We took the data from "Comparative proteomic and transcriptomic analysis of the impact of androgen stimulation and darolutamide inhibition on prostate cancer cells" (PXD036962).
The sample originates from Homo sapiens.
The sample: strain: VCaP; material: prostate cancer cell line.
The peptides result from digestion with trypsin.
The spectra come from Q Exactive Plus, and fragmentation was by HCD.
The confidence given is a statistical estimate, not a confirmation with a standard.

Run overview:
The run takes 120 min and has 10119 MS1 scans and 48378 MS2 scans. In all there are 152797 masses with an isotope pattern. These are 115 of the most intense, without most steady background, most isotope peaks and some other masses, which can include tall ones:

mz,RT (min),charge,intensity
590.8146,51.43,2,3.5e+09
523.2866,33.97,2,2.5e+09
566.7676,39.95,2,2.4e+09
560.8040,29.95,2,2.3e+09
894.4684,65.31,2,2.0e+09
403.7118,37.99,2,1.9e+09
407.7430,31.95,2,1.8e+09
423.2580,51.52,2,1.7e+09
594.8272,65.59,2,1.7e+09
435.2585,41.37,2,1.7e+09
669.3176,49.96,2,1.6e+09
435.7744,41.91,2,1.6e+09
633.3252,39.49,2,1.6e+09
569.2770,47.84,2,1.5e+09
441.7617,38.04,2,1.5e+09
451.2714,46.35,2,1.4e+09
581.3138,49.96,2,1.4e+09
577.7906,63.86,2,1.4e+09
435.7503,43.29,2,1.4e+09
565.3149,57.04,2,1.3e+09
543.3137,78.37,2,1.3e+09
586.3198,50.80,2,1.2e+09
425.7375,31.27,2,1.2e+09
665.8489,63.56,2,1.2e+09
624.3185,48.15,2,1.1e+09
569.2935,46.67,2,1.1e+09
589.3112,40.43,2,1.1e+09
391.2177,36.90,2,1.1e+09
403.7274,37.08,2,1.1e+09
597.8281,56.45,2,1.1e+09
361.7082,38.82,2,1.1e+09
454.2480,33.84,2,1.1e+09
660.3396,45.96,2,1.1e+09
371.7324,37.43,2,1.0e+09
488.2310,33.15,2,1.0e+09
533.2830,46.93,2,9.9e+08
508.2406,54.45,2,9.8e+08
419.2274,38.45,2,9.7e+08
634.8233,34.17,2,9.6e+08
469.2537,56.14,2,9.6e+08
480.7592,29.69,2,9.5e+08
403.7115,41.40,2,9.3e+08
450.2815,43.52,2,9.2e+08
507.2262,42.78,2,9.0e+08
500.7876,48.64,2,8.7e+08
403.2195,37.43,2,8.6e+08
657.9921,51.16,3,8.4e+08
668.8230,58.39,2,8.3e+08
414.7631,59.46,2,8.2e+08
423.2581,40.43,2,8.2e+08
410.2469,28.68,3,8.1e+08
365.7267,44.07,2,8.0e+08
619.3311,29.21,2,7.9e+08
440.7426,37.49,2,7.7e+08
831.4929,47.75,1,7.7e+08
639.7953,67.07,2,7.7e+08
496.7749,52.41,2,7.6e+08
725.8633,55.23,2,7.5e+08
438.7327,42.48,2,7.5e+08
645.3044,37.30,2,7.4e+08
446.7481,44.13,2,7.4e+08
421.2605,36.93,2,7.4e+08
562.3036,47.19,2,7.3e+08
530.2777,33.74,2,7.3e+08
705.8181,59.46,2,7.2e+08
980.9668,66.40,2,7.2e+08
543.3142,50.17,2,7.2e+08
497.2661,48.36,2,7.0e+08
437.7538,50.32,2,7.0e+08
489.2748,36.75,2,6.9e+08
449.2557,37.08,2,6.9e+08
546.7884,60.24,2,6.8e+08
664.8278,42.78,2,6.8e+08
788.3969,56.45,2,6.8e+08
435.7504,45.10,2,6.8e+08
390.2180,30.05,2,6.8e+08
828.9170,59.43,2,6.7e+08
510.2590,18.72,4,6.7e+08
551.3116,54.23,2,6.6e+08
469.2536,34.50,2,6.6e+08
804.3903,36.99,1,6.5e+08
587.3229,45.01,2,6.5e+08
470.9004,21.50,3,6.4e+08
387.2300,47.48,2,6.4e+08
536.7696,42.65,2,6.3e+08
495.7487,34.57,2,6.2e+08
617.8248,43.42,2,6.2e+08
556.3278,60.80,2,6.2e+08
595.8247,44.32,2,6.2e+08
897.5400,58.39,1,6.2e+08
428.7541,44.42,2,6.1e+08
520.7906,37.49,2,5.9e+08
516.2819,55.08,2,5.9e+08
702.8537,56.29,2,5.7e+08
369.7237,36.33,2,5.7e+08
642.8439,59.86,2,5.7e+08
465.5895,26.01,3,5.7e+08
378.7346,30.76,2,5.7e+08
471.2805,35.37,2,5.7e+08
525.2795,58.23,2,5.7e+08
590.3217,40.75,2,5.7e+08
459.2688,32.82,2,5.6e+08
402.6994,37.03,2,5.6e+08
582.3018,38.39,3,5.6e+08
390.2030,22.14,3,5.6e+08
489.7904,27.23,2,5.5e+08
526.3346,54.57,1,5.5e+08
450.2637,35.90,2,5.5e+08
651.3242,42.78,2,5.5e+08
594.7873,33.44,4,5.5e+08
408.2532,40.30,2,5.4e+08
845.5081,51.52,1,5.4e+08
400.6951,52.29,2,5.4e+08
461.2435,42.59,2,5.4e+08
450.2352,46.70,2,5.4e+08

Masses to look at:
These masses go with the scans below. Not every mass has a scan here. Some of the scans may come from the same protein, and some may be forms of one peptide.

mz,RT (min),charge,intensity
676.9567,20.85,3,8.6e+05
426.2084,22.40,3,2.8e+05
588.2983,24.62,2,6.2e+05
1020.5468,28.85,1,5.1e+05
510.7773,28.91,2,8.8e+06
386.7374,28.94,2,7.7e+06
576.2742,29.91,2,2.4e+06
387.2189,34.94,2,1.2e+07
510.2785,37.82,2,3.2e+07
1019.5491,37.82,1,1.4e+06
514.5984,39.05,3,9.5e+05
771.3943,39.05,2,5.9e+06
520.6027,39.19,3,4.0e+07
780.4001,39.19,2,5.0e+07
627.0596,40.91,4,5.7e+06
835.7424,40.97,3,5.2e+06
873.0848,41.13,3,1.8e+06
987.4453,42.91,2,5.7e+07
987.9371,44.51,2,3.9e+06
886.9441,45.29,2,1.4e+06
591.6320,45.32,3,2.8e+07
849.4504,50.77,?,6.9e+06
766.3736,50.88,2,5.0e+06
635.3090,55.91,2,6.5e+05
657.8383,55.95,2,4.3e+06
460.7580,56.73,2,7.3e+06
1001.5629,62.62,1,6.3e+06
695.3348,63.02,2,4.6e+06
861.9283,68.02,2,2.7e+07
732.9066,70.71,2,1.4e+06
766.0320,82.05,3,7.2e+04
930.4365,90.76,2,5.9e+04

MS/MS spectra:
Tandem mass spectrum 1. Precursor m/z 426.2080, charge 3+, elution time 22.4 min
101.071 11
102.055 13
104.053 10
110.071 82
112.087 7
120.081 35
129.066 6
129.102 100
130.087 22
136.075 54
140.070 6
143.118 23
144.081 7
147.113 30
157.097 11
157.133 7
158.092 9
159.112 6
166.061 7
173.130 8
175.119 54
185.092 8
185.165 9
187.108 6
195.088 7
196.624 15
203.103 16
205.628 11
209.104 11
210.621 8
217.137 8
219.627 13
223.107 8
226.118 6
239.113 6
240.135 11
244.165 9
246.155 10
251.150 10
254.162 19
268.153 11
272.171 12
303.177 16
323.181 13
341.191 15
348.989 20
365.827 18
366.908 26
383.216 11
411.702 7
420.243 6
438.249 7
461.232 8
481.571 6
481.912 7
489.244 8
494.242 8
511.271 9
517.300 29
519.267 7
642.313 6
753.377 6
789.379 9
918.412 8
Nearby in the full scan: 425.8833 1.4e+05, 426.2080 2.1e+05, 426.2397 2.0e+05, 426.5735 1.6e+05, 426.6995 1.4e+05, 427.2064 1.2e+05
Best hit: TEKEFMQHAR
ID confidence: 0.99
Alternatives: none
Source protein: Large ribosomal subunit protein mL45 (MRPL45, Q9BRJ2)
Peak annotations:
| m/z | ion |
|---|---|
| 101.071 | Q immonium |
| 102.055 | E immonium |
| 104.053 | M immonium |
| 110.071 | H immonium |
| 112.087 | R-NH3 immonium |
| 120.081 | F immonium |
| 158.092 | y_1-NH3 |
| 175.119 | y_1 |
| 203.103 | a_2 |
| 246.155 | y_2 |
| 383.216 | y_3 |
| 494.242 | y_4-NH3 |
| 511.271 | y_4 |
| 642.313 | y_5 |
| 789.379 | y_6 |
| 918.412 | y_7 |

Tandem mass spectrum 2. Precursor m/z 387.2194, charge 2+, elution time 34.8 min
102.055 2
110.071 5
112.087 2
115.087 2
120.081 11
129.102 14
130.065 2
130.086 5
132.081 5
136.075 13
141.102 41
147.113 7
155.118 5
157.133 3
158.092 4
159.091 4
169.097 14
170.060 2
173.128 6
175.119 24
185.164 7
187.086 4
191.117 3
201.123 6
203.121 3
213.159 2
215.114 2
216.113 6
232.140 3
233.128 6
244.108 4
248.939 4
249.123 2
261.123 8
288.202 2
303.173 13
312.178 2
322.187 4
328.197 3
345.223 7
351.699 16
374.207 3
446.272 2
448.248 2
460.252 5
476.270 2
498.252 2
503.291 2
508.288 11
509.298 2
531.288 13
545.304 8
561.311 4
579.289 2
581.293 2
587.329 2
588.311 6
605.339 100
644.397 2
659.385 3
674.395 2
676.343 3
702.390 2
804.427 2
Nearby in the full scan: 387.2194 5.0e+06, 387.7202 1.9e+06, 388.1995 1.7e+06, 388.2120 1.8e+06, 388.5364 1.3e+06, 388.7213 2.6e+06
Best hit: APPYLGR
ID confidence: 0.99
Alternatives: none
Source protein: Alanine--tRNA ligase, mitochondrial (AARS2, Q5JTZ9)
Peak annotations:
| m/z | ion |
|---|---|
| 112.087 | R-NH3 immonium |
| 136.075 | Y immonium |
| 141.102 | a_2 |
| 158.092 | y_1-NH3 |
| 169.097 | b_2 |
| 175.119 | y_1 |
| 215.114 | y_2-NH3 |
| 232.140 | y_2 |
| 233.128 | PY-CO internal |
| 261.123 | PY internal |
| 303.173 | y_5(2+) |
| 328.197 | y_3-NH3 |
| 345.223 | y_3 |
| 351.699 | y_6(2+) |
| 374.207 | PYL internal |
| 508.288 | y_4 |
| 588.311 | y_5-NH3 |
| 605.339 | y_5 |
| 702.390 | y_6 |

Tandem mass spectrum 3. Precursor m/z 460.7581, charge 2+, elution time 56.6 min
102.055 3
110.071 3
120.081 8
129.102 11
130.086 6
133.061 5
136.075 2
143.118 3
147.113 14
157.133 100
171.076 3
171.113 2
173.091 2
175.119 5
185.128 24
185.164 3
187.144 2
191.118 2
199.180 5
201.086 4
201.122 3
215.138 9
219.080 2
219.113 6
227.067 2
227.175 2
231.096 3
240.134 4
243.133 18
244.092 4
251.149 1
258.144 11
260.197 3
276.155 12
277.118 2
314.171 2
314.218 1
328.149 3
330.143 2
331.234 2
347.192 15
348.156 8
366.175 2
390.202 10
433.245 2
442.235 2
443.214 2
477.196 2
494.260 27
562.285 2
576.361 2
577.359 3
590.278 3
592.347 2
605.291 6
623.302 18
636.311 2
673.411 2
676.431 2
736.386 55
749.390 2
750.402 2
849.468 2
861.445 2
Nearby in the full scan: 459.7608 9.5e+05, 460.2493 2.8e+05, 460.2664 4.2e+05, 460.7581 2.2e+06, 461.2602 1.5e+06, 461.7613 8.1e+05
Best hit: AILEFAEK
ID confidence: 0.99
Alternatives: none
Source protein: Tyrosine-protein phosphatase non-receptor type 9 (PTPN9, P43378)
Peak annotations:
| m/z | ion |
|---|---|
| 102.055 | E immonium |
| 120.081 | F immonium |
| 129.102 | y_1-H2O |
| 130.086 | y_1-NH3 |
| 147.113 | y_1 |
| 157.133 | a_2 |
| 173.091 | AE-CO internal |
| 185.128 | b_2 |
| 191.118 | FA-CO internal |
| 199.180 | IL-CO internal |
| 201.086 | AE internal |
| 215.138 | LE-CO internal |
| 219.113 | FA internal |
| 227.175 | IL internal |
| 243.133 | LE internal |
| 258.144 | y_2-H2O |
| 276.155 | y_2 |
| 277.118 | EF internal |
| 330.143 | EFA-H2O internal |
| 347.192 | y_3 |
| 348.156 | EFA internal |
| 390.202 | LEF internal |
| 477.196 | EFAE internal |
| 494.260 | y_4 |
| 605.291 | y_5-H2O |
| 623.302 | y_5 |
| 736.386 | y_6 |
| 849.468 | y_7 |

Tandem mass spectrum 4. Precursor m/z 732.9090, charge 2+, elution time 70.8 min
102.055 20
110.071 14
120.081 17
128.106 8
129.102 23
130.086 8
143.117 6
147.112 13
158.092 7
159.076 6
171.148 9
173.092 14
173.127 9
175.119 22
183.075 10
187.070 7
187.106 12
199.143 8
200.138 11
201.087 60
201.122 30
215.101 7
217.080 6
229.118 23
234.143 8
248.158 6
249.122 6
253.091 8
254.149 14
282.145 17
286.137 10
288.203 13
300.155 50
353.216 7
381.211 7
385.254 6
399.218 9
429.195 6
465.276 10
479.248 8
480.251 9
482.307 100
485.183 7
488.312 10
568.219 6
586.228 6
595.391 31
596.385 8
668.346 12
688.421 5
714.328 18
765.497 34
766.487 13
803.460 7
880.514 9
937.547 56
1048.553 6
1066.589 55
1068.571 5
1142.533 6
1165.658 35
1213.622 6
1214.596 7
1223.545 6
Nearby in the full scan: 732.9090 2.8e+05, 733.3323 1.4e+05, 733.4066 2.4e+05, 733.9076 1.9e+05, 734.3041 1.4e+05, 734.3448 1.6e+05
Best hit: EAVVEGDGILPPLR
ID confidence: 0.99
Alternatives: none
Source protein: Zinc finger CCCH-type with G patch domain-containing protein (ZGPAT, Q8N5A5)
Peak annotations:
| m/z | ion |
|---|---|
| 102.055 | a_1 |
| 158.092 | y_1-NH3 |
| 159.076 | EG-CO internal |
| 171.148 | VV-CO internal |
| 173.092 | a_2 |
| 175.119 | y_1 |
| 183.075 | b_2-H2O |
| 187.070 | EG internal |
| 199.143 | VV internal |
| 201.087 | b_2 |
| 201.122 | VE-CO internal |
| 229.118 | VE internal |
| 282.145 | b_3-H2O |
| 286.137 | VEG internal |
| 288.203 | y_2 |
| 300.155 | b_3 |
| 381.211 | b_4-H2O |
| 385.254 | y_3 |
| 399.218 | b_4 |
| 465.276 | y_4-NH3 |
| 482.307 | y_4 |
| 595.391 | y_5 |
| 765.497 | y_7 |
| 937.547 | y_9 |
| 1066.589 | y_10 |
| 1165.658 | y_11 |

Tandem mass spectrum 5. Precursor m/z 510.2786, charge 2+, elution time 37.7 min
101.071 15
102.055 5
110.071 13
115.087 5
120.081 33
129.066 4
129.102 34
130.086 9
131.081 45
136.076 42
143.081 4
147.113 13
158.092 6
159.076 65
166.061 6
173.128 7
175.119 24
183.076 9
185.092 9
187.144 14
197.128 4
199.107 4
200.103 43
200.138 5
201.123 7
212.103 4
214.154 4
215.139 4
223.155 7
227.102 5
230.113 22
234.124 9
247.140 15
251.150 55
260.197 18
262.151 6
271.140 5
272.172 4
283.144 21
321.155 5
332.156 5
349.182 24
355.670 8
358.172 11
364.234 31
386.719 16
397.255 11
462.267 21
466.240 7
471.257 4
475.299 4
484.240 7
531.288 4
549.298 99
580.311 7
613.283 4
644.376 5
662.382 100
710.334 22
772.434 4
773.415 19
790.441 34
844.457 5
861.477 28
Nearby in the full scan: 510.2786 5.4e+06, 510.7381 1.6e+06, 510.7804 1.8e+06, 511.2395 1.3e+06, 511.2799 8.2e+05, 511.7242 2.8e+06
Best hit: SAAQLSLSSR
ID confidence: 0.99
Alternatives: none
Source protein: Prostaglandin E synthase 2 (PTGES2, Q9H7Z7)
Peak annotations:
| m/z | ion |
|---|---|
| 101.071 | Q immonium |
| 115.087 | AA-CO internal |
| 131.081 | a_2 |
| 143.081 | AA internal |
| 158.092 | y_1-NH3 |
| 159.076 | b_2 |
| 173.128 | LS-CO internal |
| 175.119 | y_1 |
| 200.103 | AQ internal |
| 201.123 | LS internal |
| 212.103 | b_3-H2O |
| 230.113 | b_3 |
| 262.151 | y_2 |
| 271.140 | AAQ internal |
| 332.156 | y_3-NH3 |
| 349.182 | y_3 |
| 358.172 | b_4 |
| 386.719 | y_7-H2O(2+) |
| 462.267 | y_4 |
| 471.257 | b_5 |
| 531.288 | y_5-H2O |
| 549.298 | y_5 |
| 644.376 | y_6-H2O |
| 662.382 | y_6 |
| 772.434 | y_7-H2O |
| 773.415 | y_7-NH3 |
| 790.441 | y_7 |
| 844.457 | y_8-NH3 |
| 861.477 | y_8 |

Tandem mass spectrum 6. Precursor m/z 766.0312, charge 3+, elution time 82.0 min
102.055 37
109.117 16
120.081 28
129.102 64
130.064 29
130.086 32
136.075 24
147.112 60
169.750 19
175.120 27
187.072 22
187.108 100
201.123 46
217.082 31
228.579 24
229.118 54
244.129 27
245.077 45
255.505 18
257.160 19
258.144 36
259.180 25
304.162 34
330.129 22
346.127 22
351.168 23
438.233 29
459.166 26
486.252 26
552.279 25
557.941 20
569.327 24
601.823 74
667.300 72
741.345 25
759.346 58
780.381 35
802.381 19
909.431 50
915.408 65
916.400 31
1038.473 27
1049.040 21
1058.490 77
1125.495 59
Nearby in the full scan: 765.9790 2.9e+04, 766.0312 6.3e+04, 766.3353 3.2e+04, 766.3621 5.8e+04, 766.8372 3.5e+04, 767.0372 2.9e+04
Best hit: DKEISADLADLSEELDNYQK
ID confidence: 0.99
Alternatives: none
Source protein: Neuropilin and tolloid-like protein 2 (NETO2, Q8NC67)
Peak annotations:
| m/z | ion |
|---|---|
| 102.055 | E immonium |
| 129.102 | y_1-H2O |
| 130.086 | y_1-NH3 |
| 136.075 | Y immonium |
| 147.112 | y_1 |
| 187.072 | AD internal |
| 201.123 | IS internal |
| 217.082 | SE internal |
| 229.118 | DL internal |
| 244.129 | b_2 |
| 257.160 | y_2-H2O |
| 258.144 | y_2-NH3 |
| 438.233 | y_3 |
| 486.252 | b_4 |
| 552.279 | y_4 |
| 667.300 | y_5 |
| 741.345 | b_7-H2O |
| 759.346 | b_7 |
| 780.381 | y_6 |
| 909.431 | y_7 |
| 1038.473 | y_8 |
| 1058.490 | b_10 |
| 1125.495 | y_9 |

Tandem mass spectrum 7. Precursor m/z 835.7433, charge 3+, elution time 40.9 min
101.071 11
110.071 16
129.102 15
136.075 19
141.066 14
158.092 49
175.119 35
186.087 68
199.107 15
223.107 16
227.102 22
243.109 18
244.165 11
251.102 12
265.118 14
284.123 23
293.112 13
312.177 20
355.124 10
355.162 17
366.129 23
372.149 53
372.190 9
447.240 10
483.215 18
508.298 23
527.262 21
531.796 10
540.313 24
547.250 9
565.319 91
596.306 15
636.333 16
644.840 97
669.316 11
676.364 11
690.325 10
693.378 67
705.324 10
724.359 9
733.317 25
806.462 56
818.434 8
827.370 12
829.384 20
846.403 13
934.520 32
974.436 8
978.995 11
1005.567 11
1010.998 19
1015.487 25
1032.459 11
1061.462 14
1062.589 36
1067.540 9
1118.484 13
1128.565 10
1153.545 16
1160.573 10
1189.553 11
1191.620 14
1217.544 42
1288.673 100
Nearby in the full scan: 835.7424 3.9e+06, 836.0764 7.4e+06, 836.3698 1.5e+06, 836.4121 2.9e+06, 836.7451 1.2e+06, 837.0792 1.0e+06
Best hit: NAGEIGEM(+15.99)KDGVPEGAQLQGPVHR
ID confidence: 0.99
Alternatives: none
Source protein: a variant or close relative of Y-box-binding protein 3 (YBX3, P16989)
Peak annotations:
| m/z | ion |
|---|---|
| 101.071 | Q immonium |
| 110.071 | H immonium |
| 158.092 | a_2 |
| 175.119 | y_1 |
| 186.087 | b_2 |
| 199.107 | PE-CO internal |
| 227.102 | PE internal |
| 243.109 | b_3 |
| 284.123 | PEG internal |
| 312.177 | y_2 |
| 355.124 | b_4-NH3 |
| 355.162 | PEGA internal |
| 372.149 | b_4 |
| 483.215 | PEGAQ internal |
| 508.298 | y_4 |
| 531.796 | y_10(2+) |
| 565.319 | y_5 |
| 596.306 | PEGAQL internal |
| 636.333 | y_12-NH3(2+) |
| 644.840 | y_12(2+) |
| 693.378 | y_6 |
| 806.462 | y_7 |
| 934.520 | y_8 |
| 978.995 | y_19-CH4SO(2+) |
| 1010.998 | y_19(2+) |
| 1061.462 | b_10 |
| 1062.589 | y_10 |
| 1067.540 | y_20(2+) |
| 1118.484 | b_11 |
| 1128.565 | y_22-CH4SO(2+) |
| 1153.545 | b_12-CH4SO |
| 1160.573 | y_22(2+) |
| 1189.553 | a_12 |
| 1191.620 | y_11 |
| 1217.544 | b_12 |
| 1288.673 | y_12 |

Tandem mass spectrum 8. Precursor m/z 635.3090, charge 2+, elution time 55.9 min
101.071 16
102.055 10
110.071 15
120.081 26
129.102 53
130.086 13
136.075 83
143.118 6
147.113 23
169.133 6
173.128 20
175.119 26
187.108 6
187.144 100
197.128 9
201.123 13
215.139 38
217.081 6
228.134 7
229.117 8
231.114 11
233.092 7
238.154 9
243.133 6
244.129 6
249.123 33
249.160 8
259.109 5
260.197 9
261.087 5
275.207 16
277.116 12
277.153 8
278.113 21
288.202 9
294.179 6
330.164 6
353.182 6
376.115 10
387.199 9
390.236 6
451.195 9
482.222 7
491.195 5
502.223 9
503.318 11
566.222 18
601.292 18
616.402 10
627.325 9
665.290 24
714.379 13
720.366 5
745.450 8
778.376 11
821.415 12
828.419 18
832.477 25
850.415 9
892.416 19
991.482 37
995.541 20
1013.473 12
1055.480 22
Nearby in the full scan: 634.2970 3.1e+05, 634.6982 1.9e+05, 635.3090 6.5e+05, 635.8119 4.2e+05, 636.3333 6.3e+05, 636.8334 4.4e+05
Best hit: TIYNLVDM(+15.99)ER
ID confidence: 0.99
Alternatives: none
Source protein: Integrator complex subunit 13 (INTS13, Q9NVM9)
Peak annotations:
| m/z | ion |
|---|---|
| 102.055 | E immonium |
| 136.075 | Y immonium |
| 175.119 | y_1 |
| 187.144 | a_2 |
| 197.128 | b_2-H2O |
| 215.139 | b_2 |
| 387.199 | y_3-CH4SO |
| 451.195 | y_3 |
| 502.223 | y_4-CH4SO |
| 566.222 | y_4 |
| 601.292 | y_5-CH4SO |
| 665.290 | y_5 |
| 714.379 | y_6-CH4SO |
| 778.376 | y_6 |
| 828.419 | y_7-CH4SO |
| 892.416 | y_7 |
| 991.482 | y_8-CH4SO |
| 1055.480 | y_8 |

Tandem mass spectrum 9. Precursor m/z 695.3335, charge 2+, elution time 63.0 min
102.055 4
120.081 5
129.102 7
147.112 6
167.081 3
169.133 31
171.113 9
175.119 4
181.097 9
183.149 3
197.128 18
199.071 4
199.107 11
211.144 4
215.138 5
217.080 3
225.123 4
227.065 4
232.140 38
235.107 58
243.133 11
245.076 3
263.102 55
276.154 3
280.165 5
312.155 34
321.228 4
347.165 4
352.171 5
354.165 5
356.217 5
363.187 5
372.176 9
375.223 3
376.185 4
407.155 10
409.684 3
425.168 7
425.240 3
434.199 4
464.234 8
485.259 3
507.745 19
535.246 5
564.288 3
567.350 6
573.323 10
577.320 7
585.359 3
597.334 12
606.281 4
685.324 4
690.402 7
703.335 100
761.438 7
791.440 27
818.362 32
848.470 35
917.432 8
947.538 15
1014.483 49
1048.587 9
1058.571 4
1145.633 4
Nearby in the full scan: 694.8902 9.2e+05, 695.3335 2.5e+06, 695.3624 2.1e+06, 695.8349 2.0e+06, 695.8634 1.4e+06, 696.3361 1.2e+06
Best hit: DFLPVDPATSN(+0.98)GR
ID confidence: 0.99
Alternatives: none
Source protein: Receptor-type tyrosine-protein phosphatase F (PTPRF, P10586)
Peak annotations:
| m/z | ion |
|---|---|
| 120.081 | F immonium |
| 169.133 | PV-CO internal |
| 175.119 | y_1 |
| 183.149 | LP-CO internal |
| 197.128 | PV internal |
| 211.144 | LP internal |
| 232.140 | y_2 |
| 235.107 | a_2 |
| 263.102 | b_2 |
| 312.155 | PVD internal |
| 347.165 | y_3 |
| 352.171 | y_7(2+) |
| 376.185 | b_3 |
| 409.684 | y_8(2+) |
| 425.240 | LPVD internal |
| 434.199 | y_4 |
| 507.745 | y_10(2+) |
| 535.246 | y_5 |
| 564.288 | y_11(2+) |
| 606.281 | y_6 |
| 685.324 | y_7-H2O |
| 703.335 | y_7 |
| 818.362 | y_8 |
| 917.432 | y_9 |
| 1014.483 | y_10 |

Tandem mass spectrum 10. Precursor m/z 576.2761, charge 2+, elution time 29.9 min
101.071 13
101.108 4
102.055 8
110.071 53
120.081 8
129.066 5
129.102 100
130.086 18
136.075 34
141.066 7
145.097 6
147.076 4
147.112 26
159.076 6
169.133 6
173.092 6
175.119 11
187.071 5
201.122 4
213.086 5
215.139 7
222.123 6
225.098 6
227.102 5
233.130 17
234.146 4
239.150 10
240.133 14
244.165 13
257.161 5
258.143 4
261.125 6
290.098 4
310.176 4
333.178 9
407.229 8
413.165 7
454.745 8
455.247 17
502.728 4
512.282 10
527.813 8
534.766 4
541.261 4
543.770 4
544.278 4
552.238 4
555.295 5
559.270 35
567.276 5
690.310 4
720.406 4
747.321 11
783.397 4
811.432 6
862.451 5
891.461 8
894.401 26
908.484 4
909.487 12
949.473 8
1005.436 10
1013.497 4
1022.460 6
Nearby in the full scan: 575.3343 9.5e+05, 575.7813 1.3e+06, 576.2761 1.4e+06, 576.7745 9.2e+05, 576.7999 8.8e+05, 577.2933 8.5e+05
Best hit: no confident match

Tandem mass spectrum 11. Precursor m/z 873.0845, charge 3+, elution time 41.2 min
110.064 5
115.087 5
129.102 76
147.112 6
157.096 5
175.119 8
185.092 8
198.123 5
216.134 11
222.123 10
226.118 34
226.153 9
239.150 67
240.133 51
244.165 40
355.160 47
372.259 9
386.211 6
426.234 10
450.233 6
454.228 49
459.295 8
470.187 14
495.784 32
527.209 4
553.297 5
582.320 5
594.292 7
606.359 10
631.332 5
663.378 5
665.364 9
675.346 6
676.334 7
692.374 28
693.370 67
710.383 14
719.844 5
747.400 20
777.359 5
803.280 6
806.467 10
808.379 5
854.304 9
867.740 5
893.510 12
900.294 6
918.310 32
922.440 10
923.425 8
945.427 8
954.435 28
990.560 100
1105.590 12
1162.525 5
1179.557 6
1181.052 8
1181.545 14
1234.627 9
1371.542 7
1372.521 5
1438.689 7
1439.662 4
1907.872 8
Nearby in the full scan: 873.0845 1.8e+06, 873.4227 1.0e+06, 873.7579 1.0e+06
Best hit: QKPQEVPQEN(+0.98)GM(+15.99)EDPSISFSKPK
ID confidence: 0.99
Alternatives: none
Source protein: Nucleolar protein 56 (NOP56, O00567)
Peak annotations:
| m/z | ion |
|---|---|
| 129.102 | y_1-H2O |
| 147.112 | y_1 |
| 157.096 | PS-CO internal |
| 185.092 | PS internal |
| 198.123 | PQ-CO internal |
| 216.134 | SK internal |
| 226.118 | PQ internal |
| 226.153 | y_2-H2O |
| 239.150 | b_2-H2O |
| 240.133 | b_2-NH3 |
| 244.165 | y_2 |
| 355.160 | PQE internal |
| 372.259 | y_3 |
| 450.233 | SFSK internal |
| 454.228 | PQEV internal |
| 459.295 | y_4 |
| 470.187 | PQEN(+0.98) internal |
| 495.784 | y_9(2+) |
| 527.209 | PQEN(+0.98)G internal |
| 553.297 | y_10(2+) |
| 594.292 | b_5-NH3 |
| 606.359 | y_5 |
| 692.374 | b_6-H2O |
| 710.383 | b_6 |
| 719.844 | y_13(2+) |
| 777.359 | y_14(2+) |
| 806.467 | y_7 |
| 893.510 | y_8 |
| 922.440 | y_17-CH4SO(2+) |
| 945.427 | y_17-H2O(2+) |
| 954.435 | y_17(2+) |
| 990.560 | y_9 |
| 1105.590 | y_10 |
| 1162.525 | b_10-NH3 |
| 1179.557 | b_10 |
| 1181.052 | y_21(2+) |
| 1181.545 | y_21(2+) isotope |
| 1234.627 | y_11 |
| 1438.689 | y_13 |
| 1907.872 | y_17 |

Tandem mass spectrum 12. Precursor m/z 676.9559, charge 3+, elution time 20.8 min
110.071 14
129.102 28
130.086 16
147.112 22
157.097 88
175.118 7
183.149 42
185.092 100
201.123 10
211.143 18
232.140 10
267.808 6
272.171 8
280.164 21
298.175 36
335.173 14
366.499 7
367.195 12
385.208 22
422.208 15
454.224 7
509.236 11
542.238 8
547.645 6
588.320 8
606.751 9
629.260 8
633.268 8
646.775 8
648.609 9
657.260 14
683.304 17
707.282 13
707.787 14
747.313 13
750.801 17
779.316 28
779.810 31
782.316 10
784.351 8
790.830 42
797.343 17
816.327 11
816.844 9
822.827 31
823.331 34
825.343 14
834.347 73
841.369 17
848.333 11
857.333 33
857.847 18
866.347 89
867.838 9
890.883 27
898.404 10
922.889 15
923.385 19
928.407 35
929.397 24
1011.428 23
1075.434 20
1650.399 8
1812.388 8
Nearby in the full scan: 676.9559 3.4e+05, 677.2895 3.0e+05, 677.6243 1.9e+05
Best hit: SPISSGSGGSHM(+15.99)SGTSSSSGMK
ID confidence: 0.99
Alternatives: none
Source protein: Mediator of RNA polymerase II transcription subunit 1 (MED1, Q15648)
Peak annotations:
| m/z | ion |
|---|---|
| 110.071 | H immonium |
| 129.102 | y_1-H2O |
| 130.086 | y_1-NH3 |
| 147.112 | y_1 |
| 157.097 | a_2 |
| 183.149 | PI-CO internal |
| 185.092 | b_2 |
| 201.123 | IS internal |
| 211.143 | PI internal |
| 280.164 | b_3-H2O |
| 298.175 | b_3 |
| 335.173 | y_3 |
| 367.195 | b_4-H2O |
| 385.208 | b_4 |
| 422.208 | y_4 |
| 454.224 | b_5-H2O |
| 509.236 | y_5 |
| 606.751 | y_12(2+) |
| 683.304 | y_7 |
| 707.282 | y_15(2+) |
| 707.787 | y_15(2+) isotope |
| 747.313 | y_17-CH4SO(2+) |
| 750.801 | y_16(2+) |
| 779.316 | y_17(2+) |
| 784.351 | y_8 |
| 790.830 | y_18-CH4SO(2+) |
| 822.827 | y_18(2+) |
| 823.331 | y_18(2+) isotope |
| 834.347 | y_19-CH4SO(2+) |
| 841.369 | y_9 |
| 857.333 | y_19-H2O(2+) |
| 857.847 | y_19-NH3(2+) |
| 866.347 | y_19(2+) |
| 922.889 | y_20(2+) |
| 923.385 | y_20(2+) isotope |
| 928.407 | y_10 |
| 1075.434 | y_11 |

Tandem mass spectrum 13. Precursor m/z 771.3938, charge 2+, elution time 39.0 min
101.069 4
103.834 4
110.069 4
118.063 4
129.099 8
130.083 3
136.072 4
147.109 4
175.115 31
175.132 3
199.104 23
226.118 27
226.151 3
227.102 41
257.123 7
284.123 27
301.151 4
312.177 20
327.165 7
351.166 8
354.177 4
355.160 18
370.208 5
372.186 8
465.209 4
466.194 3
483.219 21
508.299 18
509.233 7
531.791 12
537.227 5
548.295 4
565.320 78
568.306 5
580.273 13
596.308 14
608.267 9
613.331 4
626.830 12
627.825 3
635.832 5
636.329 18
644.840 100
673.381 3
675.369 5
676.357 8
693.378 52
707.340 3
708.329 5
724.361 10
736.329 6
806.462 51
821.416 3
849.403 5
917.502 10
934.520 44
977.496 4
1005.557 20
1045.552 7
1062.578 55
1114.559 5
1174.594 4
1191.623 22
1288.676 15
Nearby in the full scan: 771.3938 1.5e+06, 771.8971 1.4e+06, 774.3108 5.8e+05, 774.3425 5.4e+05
Relative to scan 7, this peptide measures about 963.44 Da lighter. The peaks in common include scan 7's y_6, y_7, y_8, y_10, y_10(2+), y_11, y_12 and y_12(2+).
Best hit: D(-18.01)GVPEGAQLQGPVHR
ID confidence: 0.85
Alternatives: something unlisted, 0.15
Source protein: Y-box-binding protein 3 (YBX3, P16989)
Peak annotations:
| m/z | ion |
|---|---|
| 226.118 | a_3 |
| 227.102 | PE internal |
| 257.123 | GAQ internal |
| 284.123 | PEG internal |
| 312.177 | y_2 |
| 351.166 | b_4 |
| 355.160 | PEGA internal |
| 370.208 | QLQ internal |
| 483.219 | PEGAQ internal |
| 508.299 | y_4 |
| 509.233 | a_6 |
| 531.791 | y_10(2+) |
| 537.227 | b_6 |
| 548.295 | y_5-NH3 |
| 565.320 | y_5 |
| 580.273 | a_7 |
| 596.308 | y_11(2+) |
| 608.267 | b_7 |
| 635.832 | y_12-H2O(2+) |
| 636.329 | y_12-NH3(2+) |
| 644.840 | y_12(2+) |
| 676.357 | y_6-NH3 |
| 693.378 | y_6 |
| 708.329 | a_8 |
| 736.329 | b_8 |
| 806.462 | y_7 |
| 821.416 | a_9 |
| 849.403 | b_9 |
| 917.502 | y_8-NH3 |
| 934.520 | y_8 |
| 1005.557 | y_9 |
| 1045.552 | y_10-NH3 |
| 1062.578 | y_10 |
| 1174.594 | y_11-NH3 |
| 1191.623 | y_11 |
| 1288.676 | y_12 |

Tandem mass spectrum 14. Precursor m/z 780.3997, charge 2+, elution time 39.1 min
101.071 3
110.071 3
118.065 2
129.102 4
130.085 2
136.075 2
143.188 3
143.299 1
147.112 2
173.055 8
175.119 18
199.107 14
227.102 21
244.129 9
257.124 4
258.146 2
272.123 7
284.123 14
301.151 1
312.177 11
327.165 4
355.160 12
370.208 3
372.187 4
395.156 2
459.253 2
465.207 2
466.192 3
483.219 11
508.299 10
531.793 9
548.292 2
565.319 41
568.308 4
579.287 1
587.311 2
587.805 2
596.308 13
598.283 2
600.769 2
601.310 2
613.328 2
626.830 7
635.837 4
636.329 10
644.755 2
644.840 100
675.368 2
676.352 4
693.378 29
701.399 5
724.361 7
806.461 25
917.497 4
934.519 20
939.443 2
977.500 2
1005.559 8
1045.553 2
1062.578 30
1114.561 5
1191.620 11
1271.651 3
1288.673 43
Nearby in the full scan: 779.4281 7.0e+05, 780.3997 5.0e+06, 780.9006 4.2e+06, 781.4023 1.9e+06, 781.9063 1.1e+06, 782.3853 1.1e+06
Compared with scan 13, the neutral mass is about 18.01 Da heavier. Recurring here: that scan's y_8, y_9, y_10, y_10(2+), y_11, y_11(2+), y_12 and y_12(2+).
Best hit: DGVPEGAQLQGPVHR
ID confidence: 0.99
Alternatives: none
Source protein: Y-box-binding protein 3 (YBX3, P16989)
Peak annotations:
| m/z | ion |
|---|---|
| 101.071 | Q immonium |
| 110.071 | H immonium |
| 173.055 | b_2 |
| 175.119 | y_1 |
| 199.107 | PE-CO internal |
| 227.102 | PE internal |
| 244.129 | a_3 |
| 257.124 | GAQ internal |
| 272.123 | b_3 |
| 284.123 | PEG internal |
| 312.177 | y_2 |
| 355.160 | PEGA internal |
| 370.208 | QLQ internal |
| 459.253 | y_8-NH3(2+) |
| 483.219 | PEGAQ internal |
| 508.299 | y_4 |
| 531.793 | y_10(2+) |
| 548.292 | y_5-NH3 |
| 565.319 | y_5 |
| 587.311 | y_11-H2O(2+) |
| 587.805 | y_11-NH3(2+) |
| 596.308 | y_11(2+) |
| 635.837 | y_12-H2O(2+) |
| 636.329 | y_12-NH3(2+) |
| 644.840 | y_12(2+) |
| 676.352 | y_6-NH3 |
| 693.378 | y_6 |
| 806.461 | y_7 |
| 917.497 | y_8-NH3 |
| 934.519 | y_8 |
| 1005.559 | y_9 |
| 1045.553 | y_10-NH3 |
| 1062.578 | y_10 |
| 1191.620 | y_11 |
| 1271.651 | y_12-NH3 |
| 1288.673 | y_12 |

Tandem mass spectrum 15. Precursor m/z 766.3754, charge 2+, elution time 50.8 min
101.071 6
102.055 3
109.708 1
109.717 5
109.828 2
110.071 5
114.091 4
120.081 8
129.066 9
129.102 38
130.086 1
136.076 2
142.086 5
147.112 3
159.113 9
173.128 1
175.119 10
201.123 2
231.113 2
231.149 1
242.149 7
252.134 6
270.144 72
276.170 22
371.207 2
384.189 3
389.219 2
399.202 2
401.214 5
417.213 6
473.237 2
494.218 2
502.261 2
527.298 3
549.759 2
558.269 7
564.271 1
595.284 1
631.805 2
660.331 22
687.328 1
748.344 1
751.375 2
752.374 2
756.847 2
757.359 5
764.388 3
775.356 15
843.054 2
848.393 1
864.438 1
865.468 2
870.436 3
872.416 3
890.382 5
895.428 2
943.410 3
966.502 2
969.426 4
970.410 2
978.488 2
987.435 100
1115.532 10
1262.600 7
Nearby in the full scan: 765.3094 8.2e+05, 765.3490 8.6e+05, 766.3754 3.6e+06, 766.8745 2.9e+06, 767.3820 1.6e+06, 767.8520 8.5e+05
Best hit: (+27.99)-IQFKPDDGTTPER
ID confidence: 0.85
Alternatives: something unlisted, 0.15
Source protein: Far upstream element-binding protein 1 (FUBP1, Q96AE4)
Peak annotations:
| m/z | ion |
|---|---|
| 101.071 | Q immonium |
| 102.055 | E immonium |
| 114.091 | a_1 |
| 120.081 | F immonium |
| 142.086 | b_1 |
| 175.119 | y_1 |
| 242.149 | a_2 |
| 252.134 | b_2-H2O |
| 270.144 | b_2 |
| 276.170 | FK internal |
| 384.189 | y_3-NH3 |
| 389.219 | a_3 |
| 399.202 | b_3-H2O |
| 401.214 | y_3 |
| 417.213 | b_3 |
| 494.218 | y_9(2+) |
| 502.261 | y_4 |
| 527.298 | b_4-H2O |
| 549.759 | y_10-NH3(2+) |
| 558.269 | y_10(2+) |
| 631.805 | y_11(2+) |
| 660.331 | y_6 |
| 757.359 | precursor-H2O(2+) |
| 775.356 | y_7 |
| 872.416 | b_7 |
| 890.382 | y_8 |
| 969.426 | y_9-H2O |
| 970.410 | y_9-NH3 |
| 987.435 | y_9 |
| 1115.532 | y_10 |
| 1262.600 | y_11 |

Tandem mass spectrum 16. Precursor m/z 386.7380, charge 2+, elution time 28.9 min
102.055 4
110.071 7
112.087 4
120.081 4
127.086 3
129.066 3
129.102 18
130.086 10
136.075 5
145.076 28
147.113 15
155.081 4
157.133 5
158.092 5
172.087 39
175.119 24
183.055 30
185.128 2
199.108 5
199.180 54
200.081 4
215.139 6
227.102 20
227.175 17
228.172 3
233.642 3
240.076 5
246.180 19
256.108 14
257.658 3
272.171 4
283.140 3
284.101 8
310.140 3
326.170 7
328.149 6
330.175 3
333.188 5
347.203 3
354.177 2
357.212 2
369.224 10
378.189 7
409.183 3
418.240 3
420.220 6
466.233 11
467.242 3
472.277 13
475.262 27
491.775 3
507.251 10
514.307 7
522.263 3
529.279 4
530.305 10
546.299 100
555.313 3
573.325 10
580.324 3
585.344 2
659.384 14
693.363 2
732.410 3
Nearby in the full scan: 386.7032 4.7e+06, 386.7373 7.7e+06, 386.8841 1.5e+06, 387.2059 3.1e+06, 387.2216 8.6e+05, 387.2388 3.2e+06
Best hit: LLAGATAR
ID confidence: 0.99
Alternatives: none
Source protein: Mitochondrial coenzyme A diphosphatase NUDT8 (NUDT8, Q8WV74)
Peak annotations:
| m/z | ion |
|---|---|
| 112.087 | R-NH3 immonium |
| 158.092 | y_1-NH3 |
| 175.119 | y_1 |
| 199.180 | a_2 |
| 227.175 | b_2 |
| 330.175 | y_3-NH3 |
| 347.203 | y_3 |
| 418.240 | y_4 |
| 475.262 | y_5 |
| 546.299 | y_6 |
| 659.384 | y_7 |

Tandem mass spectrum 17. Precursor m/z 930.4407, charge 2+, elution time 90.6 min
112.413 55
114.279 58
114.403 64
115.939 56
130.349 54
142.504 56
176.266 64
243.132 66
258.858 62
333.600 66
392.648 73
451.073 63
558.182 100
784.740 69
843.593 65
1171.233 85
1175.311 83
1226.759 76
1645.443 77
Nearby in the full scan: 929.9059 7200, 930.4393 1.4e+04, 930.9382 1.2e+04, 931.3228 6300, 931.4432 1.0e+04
Best hit: no reliable match

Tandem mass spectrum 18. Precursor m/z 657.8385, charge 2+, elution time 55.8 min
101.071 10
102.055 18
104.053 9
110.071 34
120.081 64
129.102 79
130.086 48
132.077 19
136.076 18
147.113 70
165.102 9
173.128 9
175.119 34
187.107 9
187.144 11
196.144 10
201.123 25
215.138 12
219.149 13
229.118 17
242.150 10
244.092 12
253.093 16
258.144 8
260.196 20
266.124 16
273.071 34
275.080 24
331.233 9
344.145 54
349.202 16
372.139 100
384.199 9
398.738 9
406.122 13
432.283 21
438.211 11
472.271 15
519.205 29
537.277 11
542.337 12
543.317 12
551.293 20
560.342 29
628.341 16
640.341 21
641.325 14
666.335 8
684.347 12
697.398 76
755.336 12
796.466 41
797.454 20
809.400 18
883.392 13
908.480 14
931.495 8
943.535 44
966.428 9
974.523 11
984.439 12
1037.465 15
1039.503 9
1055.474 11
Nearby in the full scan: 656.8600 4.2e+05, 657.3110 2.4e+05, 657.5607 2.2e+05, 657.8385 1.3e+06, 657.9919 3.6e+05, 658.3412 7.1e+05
Best hit: (+27.99)-EDVFVHQTAIK
ID confidence: 0.90
Alternatives: none
Source protein: Y-box-binding protein 3 (YBX3, P16989) (or a close relative)
Peak annotations:
| m/z | ion |
|---|---|
| 101.071 | Q immonium |
| 102.055 | E immonium |
| 110.071 | H immonium |
| 120.081 | F immonium |
| 129.102 | y_1-H2O |
| 130.086 | y_1-NH3 |
| 147.113 | y_1 |
| 260.196 | y_2 |
| 266.124 | HQ internal |
| 273.071 | b_2 |
| 331.233 | y_3 |
| 344.145 | a_3 |
| 349.202 | y_6(2+) |
| 372.139 | b_3 |
| 384.199 | FVH internal |
| 398.738 | y_7(2+) |
| 432.283 | y_4 |
| 438.211 | HQTA internal |
| 472.271 | y_8(2+) |
| 519.205 | b_4 |
| 543.317 | y_5-NH3 |
| 560.342 | y_5 |
| 697.398 | y_6 |
| 755.336 | b_6 |
| 796.466 | y_7 |
| 883.392 | b_7 |
| 943.535 | y_8 |
| 966.428 | b_8-H2O |
| 984.439 | b_8 |
| 1037.465 | b_9-H2O |
| 1055.474 | b_9 |

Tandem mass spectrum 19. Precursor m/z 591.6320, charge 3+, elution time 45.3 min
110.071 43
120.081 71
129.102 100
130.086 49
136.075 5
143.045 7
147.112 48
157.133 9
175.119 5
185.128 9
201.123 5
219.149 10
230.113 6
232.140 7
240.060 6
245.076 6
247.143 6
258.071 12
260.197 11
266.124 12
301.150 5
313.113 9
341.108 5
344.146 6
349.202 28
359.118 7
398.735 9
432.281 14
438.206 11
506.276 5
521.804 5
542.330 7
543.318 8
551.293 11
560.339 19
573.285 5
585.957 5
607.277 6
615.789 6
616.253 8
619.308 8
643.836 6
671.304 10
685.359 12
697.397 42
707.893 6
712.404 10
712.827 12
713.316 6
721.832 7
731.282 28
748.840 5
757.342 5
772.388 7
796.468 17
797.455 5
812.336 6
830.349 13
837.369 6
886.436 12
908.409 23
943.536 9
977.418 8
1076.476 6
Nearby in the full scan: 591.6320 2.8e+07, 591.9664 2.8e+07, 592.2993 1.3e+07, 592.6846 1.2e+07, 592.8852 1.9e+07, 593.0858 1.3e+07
Against scan 18, this peptide measures about 458.21 Da heavier. Shared peaks include scan 18's y_2, y_4, y_5, y_6, y_6(2+), y_7, y_7(2+) and y_8. Shifted by that mass: that scan's b_2 to 731.282 (b_6 here), b_3 to 830.349 (b_7 here), b_4 to 977.418 (b_8 here).
Best hit: (+27.99)-NDTKEDVFVHQTAIK
ID confidence: 0.85
Alternatives: something unlisted, 0.15
Source protein: Y-box-binding protein 3 (YBX3, P16989) (or a close relative)
Peak annotations:
| m/z | ion |
|---|---|
| 110.071 | H immonium |
| 120.081 | F immonium |
| 129.102 | y_1-H2O |
| 130.086 | y_1-NH3 |
| 143.045 | b_1 |
| 147.112 | y_1 |
| 157.133 | AI-CO internal |
| 185.128 | AI internal |
| 219.149 | VF-CO internal |
| 230.113 | QT internal |
| 240.060 | b_2-H2O |
| 245.076 | ED internal |
| 247.143 | VF internal |
| 258.071 | b_2 |
| 260.197 | y_2 |
| 266.124 | HQ internal |
| 301.150 | QTA internal |
| 341.108 | b_3-H2O |
| 344.146 | EDV internal |
| 349.202 | y_6(2+) |
| 359.118 | b_3 |
| 398.735 | y_7(2+) |
| 432.281 | y_4 |
| 438.206 | HQTA internal |
| 521.804 | y_9(2+) |
| 542.330 | y_5-H2O |
| 543.318 | y_5-NH3 |
| 560.339 | y_5 |
| 585.957 | precursor-NH3(3+) |
| 607.277 | b_10(2+) |
| 616.253 | b_5 |
| 643.836 | y_11(2+) |
| 671.304 | b_11(2+) |
| 697.397 | y_6 |
| 707.893 | y_12(2+) |
| 712.827 | b_12-H2O(2+) |
| 713.316 | b_12-NH3(2+) |
| 721.832 | b_12(2+) |
| 731.282 | b_6 |
| 748.840 | b_13-NH3(2+) |
| 757.342 | b_13(2+) |
| 796.468 | y_7 |
| 812.336 | b_7-H2O |
| 830.349 | b_7 |
| 943.536 | y_8 |
| 977.418 | b_8 |
| 1076.476 | b_9 |

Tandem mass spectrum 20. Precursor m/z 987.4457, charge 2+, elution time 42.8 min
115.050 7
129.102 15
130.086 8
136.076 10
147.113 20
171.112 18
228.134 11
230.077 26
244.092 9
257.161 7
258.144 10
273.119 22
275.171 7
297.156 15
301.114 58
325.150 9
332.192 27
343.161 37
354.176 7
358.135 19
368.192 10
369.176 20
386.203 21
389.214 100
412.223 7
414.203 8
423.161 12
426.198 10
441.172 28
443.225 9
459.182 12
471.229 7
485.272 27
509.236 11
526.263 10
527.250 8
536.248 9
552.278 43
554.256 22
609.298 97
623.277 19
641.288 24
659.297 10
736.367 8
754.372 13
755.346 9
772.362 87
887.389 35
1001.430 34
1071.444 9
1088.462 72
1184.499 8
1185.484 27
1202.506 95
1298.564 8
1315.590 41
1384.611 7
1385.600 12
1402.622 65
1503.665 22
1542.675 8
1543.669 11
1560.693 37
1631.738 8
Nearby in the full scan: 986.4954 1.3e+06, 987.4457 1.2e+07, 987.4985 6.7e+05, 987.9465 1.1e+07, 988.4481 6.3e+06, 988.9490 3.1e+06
Best hit: IGGDAGTSLNSNDYGYGGQK
ID confidence: 0.99
Alternatives: none
Source protein: Far upstream element-binding protein 1 (FUBP1, Q96AE4)
Peak annotations:
| m/z | ion |
|---|---|
| 115.050 | GG internal |
| 129.102 | y_1-H2O |
| 130.086 | y_1-NH3 |
| 136.076 | Y immonium |
| 147.113 | y_1 |
| 171.112 | b_2 |
| 228.134 | b_3 |
| 230.077 | ND internal |
| 244.092 | GDA internal |
| 257.161 | y_2-H2O |
| 258.144 | y_2-NH3 |
| 275.171 | y_2 |
| 301.114 | GGDA internal |
| 325.150 | b_4-H2O |
| 332.192 | y_3 |
| 343.161 | b_4 |
| 389.214 | y_4 |
| 552.278 | y_5 |
| 554.256 | b_7-H2O |
| 609.298 | y_6 |
| 641.288 | b_8-H2O |
| 659.297 | b_8 |
| 754.372 | b_9-H2O |
| 772.362 | y_7 |
| 887.389 | y_8 |
| 1001.430 | y_9 |
| 1071.444 | y_10-NH3 |
| 1088.462 | y_10 |
| 1298.564 | y_12-NH3 |
| 1315.590 | y_12 |
| 1384.611 | y_13-H2O |
| 1385.600 | y_13-NH3 |
| 1402.622 | y_13 |
| 1503.665 | y_14 |
| 1542.675 | y_15-H2O |
| 1543.669 | y_15-NH3 |
| 1560.693 | y_15 |
| 1631.738 | y_16 |

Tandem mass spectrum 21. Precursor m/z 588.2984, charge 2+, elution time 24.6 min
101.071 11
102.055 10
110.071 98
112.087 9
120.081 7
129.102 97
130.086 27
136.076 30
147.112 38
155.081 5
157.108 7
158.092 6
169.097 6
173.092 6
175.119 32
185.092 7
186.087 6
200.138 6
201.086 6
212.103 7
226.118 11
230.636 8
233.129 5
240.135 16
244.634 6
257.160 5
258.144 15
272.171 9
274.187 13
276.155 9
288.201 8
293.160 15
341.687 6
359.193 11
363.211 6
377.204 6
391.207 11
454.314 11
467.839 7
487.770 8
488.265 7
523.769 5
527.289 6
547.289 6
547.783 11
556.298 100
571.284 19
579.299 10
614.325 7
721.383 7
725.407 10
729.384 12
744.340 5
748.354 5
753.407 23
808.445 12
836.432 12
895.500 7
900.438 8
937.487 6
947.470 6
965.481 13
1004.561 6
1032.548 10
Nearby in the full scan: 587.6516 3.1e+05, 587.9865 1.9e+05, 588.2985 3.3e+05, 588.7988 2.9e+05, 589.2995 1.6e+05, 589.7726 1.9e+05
Best hit: RFSPPPAM(+15.99)EK
ID confidence: 0.99
Alternatives: none
Source protein: Pseudouridine-5'-phosphatase (PUDP, Q08623)
Peak annotations:
| m/z | ion |
|---|---|
| 102.055 | E immonium |
| 112.087 | R-NH3 immonium |
| 120.081 | F immonium |
| 129.102 | y_1-H2O |
| 130.086 | y_1-NH3 |
| 147.112 | y_1 |
| 258.144 | y_2-H2O |
| 276.155 | y_2 |
| 293.160 | b_5(2+) |
| 341.687 | b_6(2+) |
| 359.193 | y_3-CH4SO |
| 363.211 | a_3 |
| 377.204 | b_7(2+) |
| 391.207 | b_3 |
| 488.265 | b_4 |
| 556.298 | precursor-CH4SO(2+) |
| 721.383 | y_7-CH4SO |
| 725.407 | a_7 |
| 753.407 | b_7 |
| 900.438 | b_8 |
| 965.481 | b_9-CH4SO |

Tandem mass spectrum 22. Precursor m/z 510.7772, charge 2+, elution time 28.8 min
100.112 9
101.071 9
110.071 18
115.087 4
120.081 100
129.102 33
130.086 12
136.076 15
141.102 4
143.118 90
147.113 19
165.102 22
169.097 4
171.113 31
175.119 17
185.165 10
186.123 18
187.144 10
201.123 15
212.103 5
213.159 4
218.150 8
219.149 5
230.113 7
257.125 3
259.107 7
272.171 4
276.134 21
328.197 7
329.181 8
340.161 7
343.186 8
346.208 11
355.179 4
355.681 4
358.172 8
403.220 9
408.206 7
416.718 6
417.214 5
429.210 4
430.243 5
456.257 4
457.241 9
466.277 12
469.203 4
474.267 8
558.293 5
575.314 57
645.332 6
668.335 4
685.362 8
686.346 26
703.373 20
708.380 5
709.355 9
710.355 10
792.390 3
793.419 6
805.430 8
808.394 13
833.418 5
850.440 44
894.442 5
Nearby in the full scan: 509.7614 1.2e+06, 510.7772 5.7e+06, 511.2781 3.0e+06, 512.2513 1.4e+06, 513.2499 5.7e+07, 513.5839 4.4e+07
Best hit: AVFQTQQAK
ID confidence: 0.99
Alternatives: none
Source protein: Mitochondrial import receptor subunit TOM40B (TOMM40L, Q969M1)
Peak annotations:
| m/z | ion |
|---|---|
| 101.071 | Q immonium |
| 120.081 | F immonium |
| 129.102 | y_1-H2O |
| 130.086 | y_1-NH3 |
| 143.118 | a_2 |
| 147.113 | y_1 |
| 171.113 | b_2 |
| 201.123 | y_2-NH3 |
| 212.103 | QT-H2O internal |
| 218.150 | y_2 |
| 230.113 | QT internal |
| 257.125 | QQ internal |
| 276.134 | FQ internal |
| 328.197 | y_3-H2O |
| 329.181 | y_3-NH3 |
| 340.161 | QTQ-H2O internal |
| 343.186 | y_6-H2O(2+) |
| 346.208 | y_3 |
| 358.172 | QTQ internal |
| 416.718 | y_7-H2O(2+) |
| 417.214 | y_7-NH3(2+) |
| 429.210 | b_4-NH3 |
| 456.257 | y_4-H2O |
| 457.241 | y_4-NH3 |
| 474.267 | y_4 |
| 558.293 | y_5-NH3 |
| 575.314 | y_5 |
| 685.362 | y_6-H2O |
| 686.346 | y_6-NH3 |
| 703.373 | y_6 |
| 833.418 | y_7-NH3 |
| 850.440 | y_7 |

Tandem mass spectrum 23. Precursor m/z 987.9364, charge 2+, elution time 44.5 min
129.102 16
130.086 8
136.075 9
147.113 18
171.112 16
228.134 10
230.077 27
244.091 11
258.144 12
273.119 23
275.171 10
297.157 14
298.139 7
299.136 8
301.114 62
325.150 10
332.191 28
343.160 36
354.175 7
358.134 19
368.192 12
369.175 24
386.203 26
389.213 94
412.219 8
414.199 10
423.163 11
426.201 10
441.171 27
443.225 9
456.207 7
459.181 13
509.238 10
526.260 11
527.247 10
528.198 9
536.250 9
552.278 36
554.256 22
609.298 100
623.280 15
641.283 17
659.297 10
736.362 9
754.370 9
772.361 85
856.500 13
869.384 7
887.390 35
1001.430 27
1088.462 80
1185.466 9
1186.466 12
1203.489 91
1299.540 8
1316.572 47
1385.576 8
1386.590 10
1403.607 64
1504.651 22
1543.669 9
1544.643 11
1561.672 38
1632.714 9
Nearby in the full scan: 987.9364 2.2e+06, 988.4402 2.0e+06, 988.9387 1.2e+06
Relative to scan 20, the neutral mass is about 0.98 Da heavier. Shared peaks include scan 20's y_3, y_4, y_5, y_6, y_7, y_8, y_9 and y_10. Moved by the same mass: scan 20's y_12 to 1316.572, y_13 to 1403.607, y_14 to 1504.651, y_15 to 1561.672, y_16 to 1632.714.
Best hit: IGGDAGTSLN(+0.98)SNDYGYGGQK
ID confidence: 0.99
Alternatives: none
Source protein: Far upstream element-binding protein 1 (FUBP1, Q96AE4)
Peak annotations:
| m/z | ion |
|---|---|
| 129.102 | y_1-H2O |
| 130.086 | y_1-NH3 |
| 136.075 | Y immonium |
| 147.113 | y_1 |
| 171.112 | b_2 |
| 228.134 | b_3 |
| 230.077 | ND internal |
| 244.091 | GDA internal |
| 258.144 | y_2-NH3 |
| 275.171 | y_2 |
| 301.114 | GGDA internal |
| 325.150 | b_4-H2O |
| 332.191 | y_3 |
| 343.160 | b_4 |
| 386.203 | a_5 |
| 389.213 | y_4 |
| 414.199 | b_5 |
| 552.278 | y_5 |
| 554.256 | b_7-H2O |
| 609.298 | y_6 |
| 641.283 | b_8-H2O |
| 659.297 | b_8 |
| 754.370 | b_9-H2O |
| 772.361 | y_7 |
| 887.390 | y_8 |
| 1001.430 | y_9 |
| 1088.462 | y_10 |
| 1299.540 | y_12-NH3 |
| 1316.572 | y_12 |
| 1386.590 | y_13-NH3 |
| 1403.607 | y_13 |
| 1504.651 | y_14 |
| 1543.669 | y_15-H2O |
| 1544.643 | y_15-NH3 |
| 1561.672 | y_15 |
| 1632.714 | y_16 |

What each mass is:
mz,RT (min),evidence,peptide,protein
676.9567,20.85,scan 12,SPISSGSGGSHM(+15.99)SGTSSSSGMK,MED1
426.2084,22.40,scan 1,TEKEFMQHAR,MRPL45
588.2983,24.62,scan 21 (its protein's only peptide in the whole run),RFSPPPAM(+15.99)EK,PUDP (rests on one peptide)
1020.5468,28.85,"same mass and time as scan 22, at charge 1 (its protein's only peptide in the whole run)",AVFQTQQAK,TOMM40L (rests on one peptide)
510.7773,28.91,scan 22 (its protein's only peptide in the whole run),AVFQTQQAK,TOMM40L (rests on one peptide)
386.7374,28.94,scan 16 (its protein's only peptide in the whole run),LLAGATAR,NUDT8 (rests on one peptide)
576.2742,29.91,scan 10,not assigned,-
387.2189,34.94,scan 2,APPYLGR,AARS2
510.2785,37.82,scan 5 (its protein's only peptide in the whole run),SAAQLSLSSR,PTGES2 (rests on one peptide)
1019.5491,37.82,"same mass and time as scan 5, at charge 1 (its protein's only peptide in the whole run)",SAAQLSLSSR,PTGES2 (rests on one peptide)
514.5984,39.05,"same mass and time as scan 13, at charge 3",D(-18.01)GVPEGAQLQGPVHR,YBX3
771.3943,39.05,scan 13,D(-18.01)GVPEGAQLQGPVHR,YBX3
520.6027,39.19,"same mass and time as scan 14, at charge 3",DGVPEGAQLQGPVHR,YBX3
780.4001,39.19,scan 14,DGVPEGAQLQGPVHR,YBX3
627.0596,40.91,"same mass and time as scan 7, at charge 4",NAGEIGEM(+15.99)KDGVPEGAQLQGPVHR,a variant or close relative of YBX3
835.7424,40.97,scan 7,NAGEIGEM(+15.99)KDGVPEGAQLQGPVHR,a variant or close relative of YBX3
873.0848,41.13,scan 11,QKPQEVPQEN(+0.98)GM(+15.99)EDPSISFSKPK,NOP56
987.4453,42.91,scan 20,IGGDAGTSLNSNDYGYGGQK,FUBP1
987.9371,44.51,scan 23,IGGDAGTSLN(+0.98)SNDYGYGGQK,FUBP1
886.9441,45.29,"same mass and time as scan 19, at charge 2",(+27.99)-NDTKEDVFVHQTAIK,YBX3 (or a close relative)
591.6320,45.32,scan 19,(+27.99)-NDTKEDVFVHQTAIK,YBX3 (or a close relative)
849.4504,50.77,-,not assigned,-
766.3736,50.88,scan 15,(+27.99)-IQFKPDDGTTPER,FUBP1
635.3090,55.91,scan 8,TIYNLVDM(+15.99)ER,INTS13
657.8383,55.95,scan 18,(+27.99)-EDVFVHQTAIK,YBX3 (or a close relative)
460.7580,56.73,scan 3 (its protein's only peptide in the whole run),AILEFAEK,PTPN9 (rests on one peptide)
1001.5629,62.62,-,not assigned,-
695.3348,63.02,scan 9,DFLPVDPATSN(+0.98)GR,PTPRF
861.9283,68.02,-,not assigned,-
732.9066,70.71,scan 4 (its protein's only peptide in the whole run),EAVVEGDGILPPLR,ZGPAT (rests on one peptide)
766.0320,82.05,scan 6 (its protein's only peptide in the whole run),DKEISADLADLSEELDNYQK,NETO2 (rests on one peptide)
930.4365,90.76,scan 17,not assigned,-

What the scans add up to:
- Scans 7, 13, 14, 18 and 19: 4 peptides of Y-box-binding protein 3 (YBX3, P16989) or of its close relatives.
- Scans 15, 20 and 23: 2 peptides of Far upstream element-binding protein 1 (FUBP1, Q96AE4). These scans cover residues 45-64 and 309-321 of its 644 residues.